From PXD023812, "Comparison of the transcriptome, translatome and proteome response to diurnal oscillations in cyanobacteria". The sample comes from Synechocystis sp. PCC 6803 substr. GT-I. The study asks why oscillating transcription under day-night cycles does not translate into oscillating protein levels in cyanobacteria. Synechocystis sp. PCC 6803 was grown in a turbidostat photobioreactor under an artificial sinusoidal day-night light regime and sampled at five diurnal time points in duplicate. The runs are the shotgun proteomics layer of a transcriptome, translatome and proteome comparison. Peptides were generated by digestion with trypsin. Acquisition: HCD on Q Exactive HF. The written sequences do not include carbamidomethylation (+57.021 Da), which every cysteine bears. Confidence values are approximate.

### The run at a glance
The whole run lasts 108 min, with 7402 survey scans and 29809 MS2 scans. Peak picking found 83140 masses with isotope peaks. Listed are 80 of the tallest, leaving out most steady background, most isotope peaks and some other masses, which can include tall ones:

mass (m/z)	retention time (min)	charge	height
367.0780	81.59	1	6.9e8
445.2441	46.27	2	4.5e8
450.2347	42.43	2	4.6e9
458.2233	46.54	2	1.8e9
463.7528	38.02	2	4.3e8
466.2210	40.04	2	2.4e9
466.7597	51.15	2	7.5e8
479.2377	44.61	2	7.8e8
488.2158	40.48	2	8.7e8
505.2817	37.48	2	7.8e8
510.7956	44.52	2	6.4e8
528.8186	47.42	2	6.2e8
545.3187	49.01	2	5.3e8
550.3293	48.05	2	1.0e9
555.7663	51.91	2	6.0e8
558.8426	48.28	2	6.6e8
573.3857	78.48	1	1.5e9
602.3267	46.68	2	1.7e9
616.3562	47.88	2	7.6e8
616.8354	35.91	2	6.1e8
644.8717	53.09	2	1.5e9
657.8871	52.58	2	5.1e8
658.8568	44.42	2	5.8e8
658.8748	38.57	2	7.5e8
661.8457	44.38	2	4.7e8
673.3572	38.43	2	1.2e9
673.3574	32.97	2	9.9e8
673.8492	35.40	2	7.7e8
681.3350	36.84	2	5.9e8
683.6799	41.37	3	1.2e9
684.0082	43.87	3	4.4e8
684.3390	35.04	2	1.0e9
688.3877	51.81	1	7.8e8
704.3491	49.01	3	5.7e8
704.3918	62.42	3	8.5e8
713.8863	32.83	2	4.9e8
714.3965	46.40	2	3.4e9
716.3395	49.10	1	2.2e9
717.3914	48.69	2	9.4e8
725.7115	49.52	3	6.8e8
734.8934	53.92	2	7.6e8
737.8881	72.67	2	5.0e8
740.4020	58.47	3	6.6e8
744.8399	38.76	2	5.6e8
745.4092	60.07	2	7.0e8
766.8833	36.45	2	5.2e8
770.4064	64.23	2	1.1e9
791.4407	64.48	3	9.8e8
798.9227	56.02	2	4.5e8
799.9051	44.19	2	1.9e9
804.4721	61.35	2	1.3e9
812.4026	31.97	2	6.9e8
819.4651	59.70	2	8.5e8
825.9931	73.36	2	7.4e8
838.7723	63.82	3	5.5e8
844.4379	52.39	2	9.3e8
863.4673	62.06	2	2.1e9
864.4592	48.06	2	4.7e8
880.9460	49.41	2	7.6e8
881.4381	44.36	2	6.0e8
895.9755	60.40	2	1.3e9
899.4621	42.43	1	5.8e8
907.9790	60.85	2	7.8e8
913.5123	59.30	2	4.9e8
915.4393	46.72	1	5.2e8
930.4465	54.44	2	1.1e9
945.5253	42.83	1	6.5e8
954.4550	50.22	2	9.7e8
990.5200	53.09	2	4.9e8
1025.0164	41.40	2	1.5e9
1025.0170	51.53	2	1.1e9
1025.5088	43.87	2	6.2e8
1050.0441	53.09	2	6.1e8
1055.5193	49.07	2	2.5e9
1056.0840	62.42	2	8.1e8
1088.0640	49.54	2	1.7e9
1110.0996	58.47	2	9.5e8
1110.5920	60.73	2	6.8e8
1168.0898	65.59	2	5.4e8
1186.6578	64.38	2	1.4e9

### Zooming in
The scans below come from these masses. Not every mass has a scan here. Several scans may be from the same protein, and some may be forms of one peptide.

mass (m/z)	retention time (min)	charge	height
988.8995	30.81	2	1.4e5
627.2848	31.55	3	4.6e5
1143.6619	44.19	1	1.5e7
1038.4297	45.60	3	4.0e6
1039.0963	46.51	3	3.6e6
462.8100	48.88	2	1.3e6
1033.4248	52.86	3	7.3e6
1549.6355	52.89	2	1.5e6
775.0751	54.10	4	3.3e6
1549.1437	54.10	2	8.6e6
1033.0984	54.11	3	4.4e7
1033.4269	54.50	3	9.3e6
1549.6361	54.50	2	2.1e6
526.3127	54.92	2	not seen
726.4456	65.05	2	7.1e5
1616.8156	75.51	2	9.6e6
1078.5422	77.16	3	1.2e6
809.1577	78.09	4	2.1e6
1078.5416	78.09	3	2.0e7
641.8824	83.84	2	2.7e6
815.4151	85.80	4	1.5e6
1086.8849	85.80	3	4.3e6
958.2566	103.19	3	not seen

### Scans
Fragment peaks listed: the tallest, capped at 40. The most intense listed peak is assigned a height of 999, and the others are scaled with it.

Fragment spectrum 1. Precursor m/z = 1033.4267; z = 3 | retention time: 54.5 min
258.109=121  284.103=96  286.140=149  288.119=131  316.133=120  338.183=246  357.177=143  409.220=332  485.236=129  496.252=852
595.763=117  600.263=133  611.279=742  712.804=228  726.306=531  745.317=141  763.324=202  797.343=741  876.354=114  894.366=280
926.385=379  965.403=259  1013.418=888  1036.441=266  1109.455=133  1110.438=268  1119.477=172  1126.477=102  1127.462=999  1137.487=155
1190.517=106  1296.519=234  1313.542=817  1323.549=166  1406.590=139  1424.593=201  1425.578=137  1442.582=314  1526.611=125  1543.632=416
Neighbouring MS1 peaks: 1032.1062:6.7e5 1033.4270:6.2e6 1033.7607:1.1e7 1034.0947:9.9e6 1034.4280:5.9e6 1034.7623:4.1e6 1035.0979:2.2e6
Best hit: VGEAGADYMAATADTMTEWNSEADN(deam)SAYR
Match confidence: 98%
From: Ssl2245 protein (ssl2245, P73489)
Identified fragments:
  258.109 internal GEA
  286.140 b3
  288.119 internal TAD
  338.183 y2
  357.177 b4
  409.220 y3
  485.236 b6
  496.252 y4
  600.263 b7
  611.279 y5
  726.306 y6
  745.317 b8-H2O
  763.324 b8
  797.343 y7
  876.354 b9-H2O
  894.366 b9
  926.385 y8
  965.403 b10
  1013.418 y9
  1036.441 b11
  1109.455 y10-H2O
  1110.438 y10-NH3
  1119.477 b12-H2O
  1127.462 y10
  1137.487 b12
  1190.517 b13-H2O
  1296.519 y11-NH3
  1313.542 y11
  1323.549 b14
  1406.590 b15-H2O
  1424.593 b15
  1442.582 y12
  1526.611 y13-NH3
  1543.632 y13

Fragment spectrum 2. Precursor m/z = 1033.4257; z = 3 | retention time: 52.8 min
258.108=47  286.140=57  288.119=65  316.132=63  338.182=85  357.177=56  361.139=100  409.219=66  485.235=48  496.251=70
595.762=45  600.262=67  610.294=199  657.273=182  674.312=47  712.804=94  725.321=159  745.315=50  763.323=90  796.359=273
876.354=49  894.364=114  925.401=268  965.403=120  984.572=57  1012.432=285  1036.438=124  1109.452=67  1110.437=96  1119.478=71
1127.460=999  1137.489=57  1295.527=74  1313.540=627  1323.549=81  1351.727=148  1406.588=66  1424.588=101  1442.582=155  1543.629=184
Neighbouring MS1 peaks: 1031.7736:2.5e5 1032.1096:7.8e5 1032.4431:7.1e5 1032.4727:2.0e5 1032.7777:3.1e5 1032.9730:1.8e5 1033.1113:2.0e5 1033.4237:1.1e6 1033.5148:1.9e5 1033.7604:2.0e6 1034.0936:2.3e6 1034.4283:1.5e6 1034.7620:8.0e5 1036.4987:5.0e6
The same precursor as scan 1, but 2 min earlier. A modification may sit on another residue here, which would move the fragments between the two sites. Shared peaks include that scan's b15, y2, y3, y4, y10, y11, y12 and y13.
Best hit: VGEAGADYMAATADTMTEWN(deam)SEADNSAYR
Match confidence: 99%
From: Ssl2245 protein (ssl2245, P73489)
Identified fragments:
  258.108 internal GEA
  286.140 b3
  288.119 internal TAD
  338.182 y2
  357.177 b4
  409.219 y3
  485.235 b6
  496.251 y4
  600.262 b7
  610.294 y5
  657.273 y11^2
  725.321 y6
  745.315 b8-H2O
  763.323 b8
  796.359 y7
  876.354 b9-H2O
  894.364 b9
  925.401 y8
  965.403 b10
  1012.432 y9
  1036.438 b11
  1109.452 y10-H2O
  1110.437 y10-NH3
  1119.478 b12-H2O
  1127.460 y10
  1137.489 b12
  1295.527 y11-H2O
  1313.540 y11
  1323.549 b14
  1406.588 b15-H2O
  1424.588 b15
  1442.582 y12
  1543.629 y13

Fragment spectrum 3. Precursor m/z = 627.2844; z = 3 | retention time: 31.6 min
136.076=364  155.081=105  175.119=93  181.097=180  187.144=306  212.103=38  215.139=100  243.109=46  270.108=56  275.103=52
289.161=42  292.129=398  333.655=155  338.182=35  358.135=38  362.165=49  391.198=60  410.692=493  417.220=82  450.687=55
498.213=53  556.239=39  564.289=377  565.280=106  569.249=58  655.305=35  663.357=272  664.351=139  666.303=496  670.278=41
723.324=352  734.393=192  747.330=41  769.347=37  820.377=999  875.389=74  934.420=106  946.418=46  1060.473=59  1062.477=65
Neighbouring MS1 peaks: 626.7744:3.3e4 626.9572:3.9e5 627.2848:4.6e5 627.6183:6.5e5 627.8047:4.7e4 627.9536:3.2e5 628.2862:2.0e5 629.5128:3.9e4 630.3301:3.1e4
Best hit: YQVGPDSAGANPGPACYR
Match confidence: 99%
From: Slr0697 protein (slr0697, Q55959)
Identified fragments:
  136.076 Imm-Y
  155.081 internal GP
  175.119 y1
  212.103 internal NP
  243.109 internal GAN
  270.108 internal GPD
  275.103 b2-NH3
  292.129 b2
  333.655 y5^2
  338.182 y2
  362.165 y6^2
  391.198 b3
  410.692 y7^2
  498.213 y3
  569.249 y4
  666.303 y5
  723.324 y6
  747.330 b7
  820.377 y7
  875.389 b9
  934.420 y8
  946.418 b10
  1060.473 b11
  1062.477 y10

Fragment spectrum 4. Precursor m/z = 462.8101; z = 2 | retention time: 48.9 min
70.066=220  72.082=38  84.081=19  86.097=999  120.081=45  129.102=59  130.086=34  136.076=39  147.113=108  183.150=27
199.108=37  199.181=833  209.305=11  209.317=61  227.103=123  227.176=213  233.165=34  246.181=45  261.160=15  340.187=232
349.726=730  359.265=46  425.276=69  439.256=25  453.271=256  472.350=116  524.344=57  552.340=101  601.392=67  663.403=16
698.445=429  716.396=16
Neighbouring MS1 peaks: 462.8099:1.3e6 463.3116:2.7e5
Best hit: LLPELLVK
Match confidence: 99%
From: Sll1173 protein (sll1173, P74191)
Identified fragments:
  70.066 Imm-P
  72.082 Imm-V
  84.081 Imm-K-NH3
  86.097 Imm-L/I
  129.102 y1-H2O
  130.086 y1-NH3
  147.113 y1
  199.108 internal PE-CO
  199.181 a2
  227.103 internal PE
  227.176 b2
  246.181 y2
  340.187 internal LPE
  349.726 y6^2
  359.265 y3
  425.276 a4
  453.271 b4
  472.350 y4
  552.340 internal PELLV
  601.392 y5
  698.445 y6

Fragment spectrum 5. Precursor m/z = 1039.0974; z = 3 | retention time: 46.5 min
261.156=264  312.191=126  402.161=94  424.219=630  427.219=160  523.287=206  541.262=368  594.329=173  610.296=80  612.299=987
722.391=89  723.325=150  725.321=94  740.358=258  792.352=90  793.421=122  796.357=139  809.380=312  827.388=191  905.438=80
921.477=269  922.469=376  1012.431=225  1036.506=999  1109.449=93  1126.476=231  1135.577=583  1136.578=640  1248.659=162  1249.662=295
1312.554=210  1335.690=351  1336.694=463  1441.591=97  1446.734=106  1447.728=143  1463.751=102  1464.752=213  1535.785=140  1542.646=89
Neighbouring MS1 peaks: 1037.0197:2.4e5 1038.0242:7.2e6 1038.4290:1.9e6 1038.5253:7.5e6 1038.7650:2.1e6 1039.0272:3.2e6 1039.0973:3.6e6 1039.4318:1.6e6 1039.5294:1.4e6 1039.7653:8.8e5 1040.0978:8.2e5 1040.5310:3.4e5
Best hit: VGEAGADYM(ox)AATADTMTEWNSEADNSAYR picked at isotope +2
Match confidence: 45%
Could also be: VGEAGADYMAATADTM(ox)TEWNSEADNSAYR picked at isotope +2 - 40%
Localization is not certain.
From: Ssl2245 protein (ssl2245, P73489)
Identified fragments, assuming the first:
  610.296 y5
  725.321 y6
  796.357 y7
  1012.431 y9
  1109.449 y10-NH3
  1126.476 y10
  1312.554 y11
  1441.591 y12
  1542.646 y13

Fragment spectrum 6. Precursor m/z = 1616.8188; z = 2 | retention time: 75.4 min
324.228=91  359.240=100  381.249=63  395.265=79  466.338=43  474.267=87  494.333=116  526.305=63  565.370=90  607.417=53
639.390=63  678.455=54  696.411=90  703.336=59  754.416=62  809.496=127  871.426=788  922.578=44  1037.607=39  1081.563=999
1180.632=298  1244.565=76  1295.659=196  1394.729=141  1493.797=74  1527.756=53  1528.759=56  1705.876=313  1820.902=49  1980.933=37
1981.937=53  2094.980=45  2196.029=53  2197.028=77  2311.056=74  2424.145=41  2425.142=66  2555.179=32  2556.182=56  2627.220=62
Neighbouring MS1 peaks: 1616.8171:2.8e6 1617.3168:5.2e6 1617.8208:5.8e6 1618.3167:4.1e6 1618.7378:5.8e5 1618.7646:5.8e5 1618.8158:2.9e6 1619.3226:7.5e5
Best hit: LGIPIIAMLDTNCDPDVVDVPIPANDDAIR
Match confidence: 99%
From: Small ribosomal subunit protein uS2 (rpsB, P74071)
Identified fragments:
  324.228 internal IPI
  359.240 y3
  381.249 b4
  395.265 internal PIIA
  466.338 a5
  474.267 y4
  494.333 b5
  526.305 internal PIIAM
  607.417 b6
  639.390 internal PIIAML
  678.455 b7
  703.336 y6
  809.496 b8
  871.426 y8
  922.578 b9
  1037.607 b10
  1081.563 y10
  1180.632 y11
  1295.659 y12
  1394.729 y13
  1493.797 y14
  1527.756 b14
  1528.759 b14 isotope
  1705.876 y16
  1820.902 y17
  1980.933 y18
  1981.937 y18 isotope
  2094.980 y19
  2196.029 y20
  2197.028 y20 isotope
  2311.056 y21
  2424.145 y22
  2425.142 y22 isotope
  2555.179 y23
  2556.182 y23 isotope

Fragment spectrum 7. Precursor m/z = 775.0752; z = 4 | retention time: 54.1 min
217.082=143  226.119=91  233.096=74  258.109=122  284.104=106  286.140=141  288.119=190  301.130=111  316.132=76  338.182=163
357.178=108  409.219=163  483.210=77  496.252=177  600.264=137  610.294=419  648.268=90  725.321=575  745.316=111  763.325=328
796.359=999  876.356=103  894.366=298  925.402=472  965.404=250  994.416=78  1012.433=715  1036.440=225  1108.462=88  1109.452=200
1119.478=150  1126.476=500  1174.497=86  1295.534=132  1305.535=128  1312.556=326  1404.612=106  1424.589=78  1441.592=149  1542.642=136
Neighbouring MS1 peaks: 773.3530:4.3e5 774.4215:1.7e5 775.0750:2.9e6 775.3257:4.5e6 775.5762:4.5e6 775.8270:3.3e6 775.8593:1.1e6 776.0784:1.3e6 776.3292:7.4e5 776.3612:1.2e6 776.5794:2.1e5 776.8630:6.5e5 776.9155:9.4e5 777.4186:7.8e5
Compared with scan 2, the neutral mass is about 0.98 Da lighter. The peaks in common include scan 2's y2, y3, y4, y5, y6, y7, y8 and y9. Shifted by that mass: scan 2's y10 to 1126.476, y11 to 1312.556, y12 to 1441.592, y13 to 1542.642.
Best hit: VGEAGADYMAATADTMTEWNSEADNSAYR
Match confidence: 99%
From: Ssl2245 protein (ssl2245, P73489)
Identified fragments:
  217.082 internal DT
  233.096 internal TM
  258.109 internal GEA
  286.140 b3
  288.119 internal TAD
  301.130 internal WN
  316.132 internal EW
  338.182 y2
  357.178 b4
  409.219 y3
  496.252 y4
  600.264 b7
  610.294 y5
  648.268 y11-NH3^2
  725.321 y6
  745.316 b8-H2O
  763.325 b8
  796.359 y7
  876.356 b9-H2O
  894.366 b9
  925.402 y8
  965.404 b10
  994.416 y9-H2O
  1012.433 y9
  1036.440 b11
  1108.462 y10-H2O
  1109.452 y10-NH3
  1119.478 b12-H2O
  1126.476 y10
  1295.534 y11-NH3
  1305.535 b14-H2O
  1312.556 y11
  1424.589 b15
  1441.592 y12
  1542.642 y13

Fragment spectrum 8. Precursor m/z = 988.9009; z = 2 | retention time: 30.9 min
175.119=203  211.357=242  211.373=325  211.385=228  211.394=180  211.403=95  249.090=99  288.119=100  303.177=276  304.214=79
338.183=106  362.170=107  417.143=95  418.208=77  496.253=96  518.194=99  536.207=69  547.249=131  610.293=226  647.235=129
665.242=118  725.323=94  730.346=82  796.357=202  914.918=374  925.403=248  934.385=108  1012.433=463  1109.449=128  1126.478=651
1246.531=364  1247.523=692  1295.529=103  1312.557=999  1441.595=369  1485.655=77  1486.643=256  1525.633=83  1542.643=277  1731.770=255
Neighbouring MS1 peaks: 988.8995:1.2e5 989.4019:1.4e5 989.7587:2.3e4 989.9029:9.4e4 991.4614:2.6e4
Relative to scan 7, the neutral mass is about 1120.48 Da lighter. Recurring here: that scan's y6, y7, y8, y9, y10, y11, y12 and y13.
Best hit: ADTM(ox)TEWNSEADNSAYR
Match confidence: 99%
From: Ssl2245 protein (ssl2245, P73489)
Identified fragments:
  175.119 y1
  249.090 internal TM(ox)
  288.119 b3
  338.183 y2
  417.143 b4-H2O
  496.253 y4
  518.194 b5-H2O
  536.207 b5
  610.293 y5
  647.235 b6-H2O
  665.242 b6
  725.323 y6
  796.357 y7
  925.403 y8
  1012.433 y9
  1109.449 y10-NH3
  1126.478 y10
  1295.529 y11-NH3
  1312.557 y11
  1441.595 y12
  1525.633 y13-NH3
  1542.643 y13

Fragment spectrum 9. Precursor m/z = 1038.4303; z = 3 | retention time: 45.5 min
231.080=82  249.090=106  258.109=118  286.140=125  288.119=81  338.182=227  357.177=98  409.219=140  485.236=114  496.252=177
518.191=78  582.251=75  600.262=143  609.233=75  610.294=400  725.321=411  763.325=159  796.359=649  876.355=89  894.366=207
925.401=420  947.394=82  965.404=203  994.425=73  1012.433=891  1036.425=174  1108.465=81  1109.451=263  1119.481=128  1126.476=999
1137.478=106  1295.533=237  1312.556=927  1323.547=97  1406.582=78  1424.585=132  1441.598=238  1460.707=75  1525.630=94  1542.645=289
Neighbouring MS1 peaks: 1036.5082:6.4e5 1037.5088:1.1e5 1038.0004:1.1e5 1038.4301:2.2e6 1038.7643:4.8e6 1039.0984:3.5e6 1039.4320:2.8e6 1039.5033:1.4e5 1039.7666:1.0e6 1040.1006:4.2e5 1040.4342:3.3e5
Against scan 7, the neutral mass is about 16.00 Da heavier. Shared peaks include that scan's y6, y7, y8, y9, y10, y11, y12 and y13.
Best hit: VGEAGADYMAATADTM(ox)TEWNSEADNSAYR
Match confidence: 99%
From: Ssl2245 protein (ssl2245, P73489)
Identified fragments:
  231.080 internal TM(ox)-H2O
  249.090 internal TM(ox)
  258.109 internal GEA
  286.140 b3
  288.119 internal TAD
  338.182 y2
  357.177 b4
  409.219 y3
  485.236 b6
  496.252 y4
  582.251 b7-H2O
  600.262 b7
  610.294 y5
  725.321 y6
  763.325 b8
  796.359 y7
  876.355 b9-H2O
  894.366 b9
  925.401 y8
  947.394 b10-H2O
  965.404 b10
  994.425 y9-H2O
  1012.433 y9
  1108.465 y10-H2O
  1109.451 y10-NH3
  1119.481 b12-H2O
  1126.476 y10
  1137.478 b12
  1295.533 y11-NH3
  1312.556 y11
  1323.547 b14
  1406.582 b15-H2O
  1441.598 y12
  1525.630 y13-NH3
  1542.645 y13

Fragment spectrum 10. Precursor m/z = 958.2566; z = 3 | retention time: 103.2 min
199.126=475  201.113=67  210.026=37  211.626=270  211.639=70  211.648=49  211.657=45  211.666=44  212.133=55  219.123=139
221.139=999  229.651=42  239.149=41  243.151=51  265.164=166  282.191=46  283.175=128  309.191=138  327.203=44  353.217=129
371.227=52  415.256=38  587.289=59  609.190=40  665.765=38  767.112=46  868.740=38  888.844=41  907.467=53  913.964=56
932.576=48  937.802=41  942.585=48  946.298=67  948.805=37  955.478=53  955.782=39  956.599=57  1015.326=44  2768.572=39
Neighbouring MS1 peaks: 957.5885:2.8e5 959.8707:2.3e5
Best hit: unidentified

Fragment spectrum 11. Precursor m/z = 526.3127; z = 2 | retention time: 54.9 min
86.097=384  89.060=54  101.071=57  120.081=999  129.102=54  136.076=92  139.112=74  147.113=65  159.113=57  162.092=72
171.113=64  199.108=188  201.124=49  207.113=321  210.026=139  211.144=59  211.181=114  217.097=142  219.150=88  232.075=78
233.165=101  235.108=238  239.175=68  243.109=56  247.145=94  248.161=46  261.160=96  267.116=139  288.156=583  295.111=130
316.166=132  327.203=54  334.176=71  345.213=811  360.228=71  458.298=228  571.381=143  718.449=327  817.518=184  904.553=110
Best hit: FSVFILPTK
Match confidence: 99%
From: Slr0697 protein (slr0697, Q55959)
Identified fragments:
  86.097 Imm-L/I
  120.081 Imm-F
  129.102 y1-H2O
  147.113 y1
  171.113 internal PT-CO
  199.108 internal PT
  207.113 a2
  211.144 internal LP
  217.097 b2-H2O
  219.150 internal VF-CO
  233.165 internal FI-CO
  235.108 b2
  247.145 internal VF
  248.161 y2
  261.160 internal FI
  316.166 b3-H2O
  327.203 y3-H2O
  334.176 b3
  345.213 y3
  360.228 internal VFI
  458.298 y4
  571.381 y5
  718.449 y6
  817.518 y7
  904.553 y8

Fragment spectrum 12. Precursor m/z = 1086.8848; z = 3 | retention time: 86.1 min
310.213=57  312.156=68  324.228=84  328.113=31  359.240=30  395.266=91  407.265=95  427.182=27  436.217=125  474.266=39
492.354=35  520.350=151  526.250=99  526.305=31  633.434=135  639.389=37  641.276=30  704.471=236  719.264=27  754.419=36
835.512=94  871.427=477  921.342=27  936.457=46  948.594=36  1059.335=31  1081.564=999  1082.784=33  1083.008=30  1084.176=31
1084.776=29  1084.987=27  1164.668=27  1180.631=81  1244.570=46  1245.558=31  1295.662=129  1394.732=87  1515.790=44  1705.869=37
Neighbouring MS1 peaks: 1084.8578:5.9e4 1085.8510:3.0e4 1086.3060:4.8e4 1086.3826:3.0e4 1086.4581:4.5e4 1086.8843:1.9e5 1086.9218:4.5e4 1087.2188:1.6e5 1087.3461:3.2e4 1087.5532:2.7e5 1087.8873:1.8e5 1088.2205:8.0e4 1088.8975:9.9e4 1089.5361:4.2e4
Compared with scan 6, the neutral mass is about 26.01 Da heavier. Recurring here: scan 6's y3, y4, y8, y10, y11, y12, y13 and y16. Shifted by that mass: scan 6's b4 to 407.265, b5 to 520.350, b6 to 633.434, b7 to 704.471, b8 to 835.512.
Best hit: (+26)-LGIPIIAMLDTNCDPDVVDVPIPANDDAIR
Match confidence: 90%
From: Small ribosomal subunit protein uS2 (rpsB, P74071)
Identified fragments:
  310.213 b3
  312.156 internal PDV
  324.228 internal IPI
  328.113 internal DPD
  359.240 y3
  395.266 internal PIIA
  407.265 b4
  427.182 internal DPDV
  436.217 y8^2
  474.266 y4
  492.354 a5
  520.350 b5
  526.250 internal PDVVD
  526.305 internal PIIAM
  633.434 b6
  639.389 internal PIIAML
  704.471 b7
  835.512 b8
  871.427 y8
  948.594 b9
  1081.564 y10
  1164.668 b11
  1180.631 y11
  1295.662 y12
  1394.732 y13
  1705.869 y16

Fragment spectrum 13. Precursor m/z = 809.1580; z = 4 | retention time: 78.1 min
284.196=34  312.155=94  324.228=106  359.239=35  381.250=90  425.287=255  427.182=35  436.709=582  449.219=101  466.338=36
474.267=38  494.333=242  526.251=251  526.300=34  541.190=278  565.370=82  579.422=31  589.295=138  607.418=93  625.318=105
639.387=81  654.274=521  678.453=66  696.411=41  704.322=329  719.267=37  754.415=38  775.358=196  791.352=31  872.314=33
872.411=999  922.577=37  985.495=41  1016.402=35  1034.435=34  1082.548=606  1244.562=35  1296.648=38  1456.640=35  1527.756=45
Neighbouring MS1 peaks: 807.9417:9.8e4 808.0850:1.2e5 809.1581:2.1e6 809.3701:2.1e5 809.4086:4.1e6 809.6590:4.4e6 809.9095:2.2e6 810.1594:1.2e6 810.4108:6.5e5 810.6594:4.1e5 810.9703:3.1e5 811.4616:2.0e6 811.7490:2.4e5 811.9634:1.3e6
Against scan 6, the neutral mass is about 0.98 Da heavier. Recurring here: scan 6's b4, b5, b6, b7, b9, b14, y3 and y4. Moved by the same mass: scan 6's y6 to 704.322, y8 to 872.411, y10 to 1082.548, y12 to 1296.648.
Best hit: LGIPIIAMLDTNCDPDVVDVPIPAN(deam)DDAIR
Match confidence: 99%
From: Small ribosomal subunit protein uS2 (rpsB, P74071)
Identified fragments:
  284.196 b3
  312.155 internal PDV
  324.228 internal IPI
  359.239 y3
  381.250 b4
  427.182 internal DPDV
  436.709 y8^2
  466.338 a5
  474.267 y4
  494.333 b5
  526.251 internal PDVVD
  579.422 a6
  589.295 y5
  607.418 b6
  625.318 internal PDVVDV
  639.387 internal PIIAML
  678.453 b7
  704.322 y6
  775.358 y7
  872.411 y8
  922.577 b9
  985.495 y9
  1082.548 y10
  1296.648 y12
  1527.756 b14

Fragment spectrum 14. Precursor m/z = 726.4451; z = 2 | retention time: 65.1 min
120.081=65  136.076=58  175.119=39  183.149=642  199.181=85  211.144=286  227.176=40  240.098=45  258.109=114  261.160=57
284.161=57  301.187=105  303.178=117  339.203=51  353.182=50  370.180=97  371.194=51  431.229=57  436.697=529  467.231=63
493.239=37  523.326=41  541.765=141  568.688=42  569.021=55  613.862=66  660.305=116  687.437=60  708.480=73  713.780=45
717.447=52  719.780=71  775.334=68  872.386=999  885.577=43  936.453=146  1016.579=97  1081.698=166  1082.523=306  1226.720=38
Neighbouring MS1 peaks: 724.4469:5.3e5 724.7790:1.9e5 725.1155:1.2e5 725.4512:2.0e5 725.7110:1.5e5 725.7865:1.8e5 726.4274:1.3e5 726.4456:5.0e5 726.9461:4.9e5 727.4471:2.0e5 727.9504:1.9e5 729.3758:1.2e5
Best hit: QEIPVVVGILSGLK
Match confidence: 90%
From: Sll0736 protein (sll0736, P74629)
Identified fragments:
  240.098 b2-H2O
  258.109 b2
  353.182 b3-H2O
  371.194 b3
  687.437 y7
  717.447 parent-H2O^2
  885.577 y9
  1081.698 y11

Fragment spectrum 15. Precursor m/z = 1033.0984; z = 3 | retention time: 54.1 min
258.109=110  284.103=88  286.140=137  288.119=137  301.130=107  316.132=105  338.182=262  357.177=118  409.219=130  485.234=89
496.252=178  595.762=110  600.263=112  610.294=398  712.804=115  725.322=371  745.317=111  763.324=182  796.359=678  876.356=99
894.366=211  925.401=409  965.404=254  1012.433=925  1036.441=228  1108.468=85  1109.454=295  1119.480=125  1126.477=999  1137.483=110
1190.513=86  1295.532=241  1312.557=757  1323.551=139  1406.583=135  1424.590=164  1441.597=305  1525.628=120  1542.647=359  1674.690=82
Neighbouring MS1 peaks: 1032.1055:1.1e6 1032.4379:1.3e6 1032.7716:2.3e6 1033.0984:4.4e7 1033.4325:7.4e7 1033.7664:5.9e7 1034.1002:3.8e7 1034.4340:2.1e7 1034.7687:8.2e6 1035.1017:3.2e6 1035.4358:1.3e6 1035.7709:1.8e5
Same neutral mass as scan 7, at another charge and at about the same time. Recurring here: scan 7's y6, y7, y8, y9, y10, y11, y12 and y13.
Best hit: VGEAGADYMAATADTMTEWNSEADNSAYR
Match confidence: 99%
From: Ssl2245 protein (ssl2245, P73489)
Identified fragments:
  258.109 internal GEA
  286.140 b3
  288.119 internal TAD
  301.130 internal WN
  316.132 internal EW
  338.182 y2
  357.177 b4
  409.219 y3
  485.234 b6
  496.252 y4
  600.263 b7
  610.294 y5
  725.322 y6
  745.317 b8-H2O
  763.324 b8
  796.359 y7
  876.356 b9-H2O
  894.366 b9
  925.401 y8
  965.404 b10
  1012.433 y9
  1036.441 b11
  1108.468 y10-H2O
  1109.454 y10-NH3
  1119.480 b12-H2O
  1126.477 y10
  1137.483 b12
  1190.513 b13-H2O
  1295.532 y11-NH3
  1312.557 y11
  1323.551 b14
  1406.583 y26^2
  1424.590 b15
  1441.597 y12
  1525.628 y13-NH3
  1542.647 y13

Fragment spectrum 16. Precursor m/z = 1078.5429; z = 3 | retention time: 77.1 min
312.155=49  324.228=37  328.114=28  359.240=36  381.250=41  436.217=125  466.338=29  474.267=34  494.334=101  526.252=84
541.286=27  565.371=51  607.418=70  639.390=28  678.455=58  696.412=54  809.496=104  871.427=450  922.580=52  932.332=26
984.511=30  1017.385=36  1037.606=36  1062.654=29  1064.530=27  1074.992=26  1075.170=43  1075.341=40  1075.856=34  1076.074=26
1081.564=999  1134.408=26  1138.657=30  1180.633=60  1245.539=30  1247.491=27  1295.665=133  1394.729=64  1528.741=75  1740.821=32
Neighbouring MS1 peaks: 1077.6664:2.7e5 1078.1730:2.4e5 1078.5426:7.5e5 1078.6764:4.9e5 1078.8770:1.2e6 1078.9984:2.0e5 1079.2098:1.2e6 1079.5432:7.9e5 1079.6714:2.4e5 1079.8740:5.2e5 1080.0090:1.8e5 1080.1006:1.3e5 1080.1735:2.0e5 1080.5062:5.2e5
Same neutral mass as scan 13, at another charge. A modification may sit on another residue here, which would move the fragments between the two sites. The peaks in common include that scan's b4, b5, b6, b7, b9, y3 and y4.
Best hit: LGIPIIAMLDTN(deam)CDPDVVDVPIPANDDAIR
Match confidence: 95%
From: Small ribosomal subunit protein uS2 (rpsB, P74071)
Identified fragments:
  312.155 internal PDV
  324.228 internal IPI
  328.114 internal DPD
  359.240 y3
  381.250 b4
  436.217 y8^2
  466.338 a5
  474.267 y4
  494.334 b5
  526.252 internal PDVVD
  541.286 y10^2
  607.418 b6
  639.390 internal PIIAML
  678.455 b7
  809.496 b8
  871.427 y8
  922.580 b9
  984.511 y9
  1037.606 b10
  1064.530 y10-NH3
  1081.564 y10
  1138.657 b11
  1180.633 y11
  1295.665 y12
  1394.729 y13
  1528.741 b14
  1740.821 b16

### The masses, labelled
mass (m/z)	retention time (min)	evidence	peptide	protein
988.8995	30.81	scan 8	ADTM(ox)TEWNSEADNSAYR	Ssl2245 protein (P73489)
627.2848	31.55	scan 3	YQVGPDSAGANPGPACYR	Slr0697 protein (Q55959)
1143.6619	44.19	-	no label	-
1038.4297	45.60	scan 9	VGEAGADYMAATADTM(ox)TEWNSEADNSAYR	Ssl2245 protein (P73489)
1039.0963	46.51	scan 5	VGEAGADYM(ox)AATADTMTEWNSEADNSAYR picked at isotope +2 (site uncertain)	Ssl2245 protein (P73489)
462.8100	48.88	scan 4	LLPELLVK	Sll1173 protein (P74191)
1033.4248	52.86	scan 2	VGEAGADYMAATADTMTEWN(deam)SEADNSAYR	Ssl2245 protein (P73489)
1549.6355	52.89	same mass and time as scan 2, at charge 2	VGEAGADYMAATADTMTEWN(deam)SEADNSAYR	Ssl2245 protein (P73489)
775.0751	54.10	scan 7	VGEAGADYMAATADTMTEWNSEADNSAYR	Ssl2245 protein (P73489)
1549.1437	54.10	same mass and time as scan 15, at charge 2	VGEAGADYMAATADTMTEWNSEADNSAYR	Ssl2245 protein (P73489)
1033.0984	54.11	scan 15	VGEAGADYMAATADTMTEWNSEADNSAYR	Ssl2245 protein (P73489)
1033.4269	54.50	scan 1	VGEAGADYMAATADTMTEWNSEADN(deam)SAYR	Ssl2245 protein (P73489)
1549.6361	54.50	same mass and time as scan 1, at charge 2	VGEAGADYMAATADTMTEWNSEADN(deam)SAYR	Ssl2245 protein (P73489)
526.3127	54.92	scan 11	FSVFILPTK	Slr0697 protein (Q55959)
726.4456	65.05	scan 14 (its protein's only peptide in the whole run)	QEIPVVVGILSGLK	Sll0736 protein (P74629) (rests on one peptide)
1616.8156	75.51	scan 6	LGIPIIAMLDTNCDPDVVDVPIPANDDAIR	rpsB
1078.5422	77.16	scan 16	LGIPIIAMLDTN(deam)CDPDVVDVPIPANDDAIR	rpsB
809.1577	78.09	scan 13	LGIPIIAMLDTNCDPDVVDVPIPAN(deam)DDAIR	rpsB
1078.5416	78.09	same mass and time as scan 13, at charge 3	LGIPIIAMLDTNCDPDVVDVPIPAN(deam)DDAIR	rpsB
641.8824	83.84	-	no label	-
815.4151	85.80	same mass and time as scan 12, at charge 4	(+26)-LGIPIIAMLDTNCDPDVVDVPIPANDDAIR	rpsB
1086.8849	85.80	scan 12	(+26)-LGIPIIAMLDTNCDPDVVDVPIPANDDAIR	rpsB
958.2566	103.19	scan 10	no label	-

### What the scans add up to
- Scans 1, 2, 5, 7, 8, 9 and 15: 2 peptides of Ssl2245 protein (ssl2245, P73489). These scans cover residues 58-86 of its 88 residues.
- Scans 3 and 11: 2 peptides of Slr0697 protein (slr0697, Q55959). These scans cover residues 34-42 and 354-371 of its 1252 residues.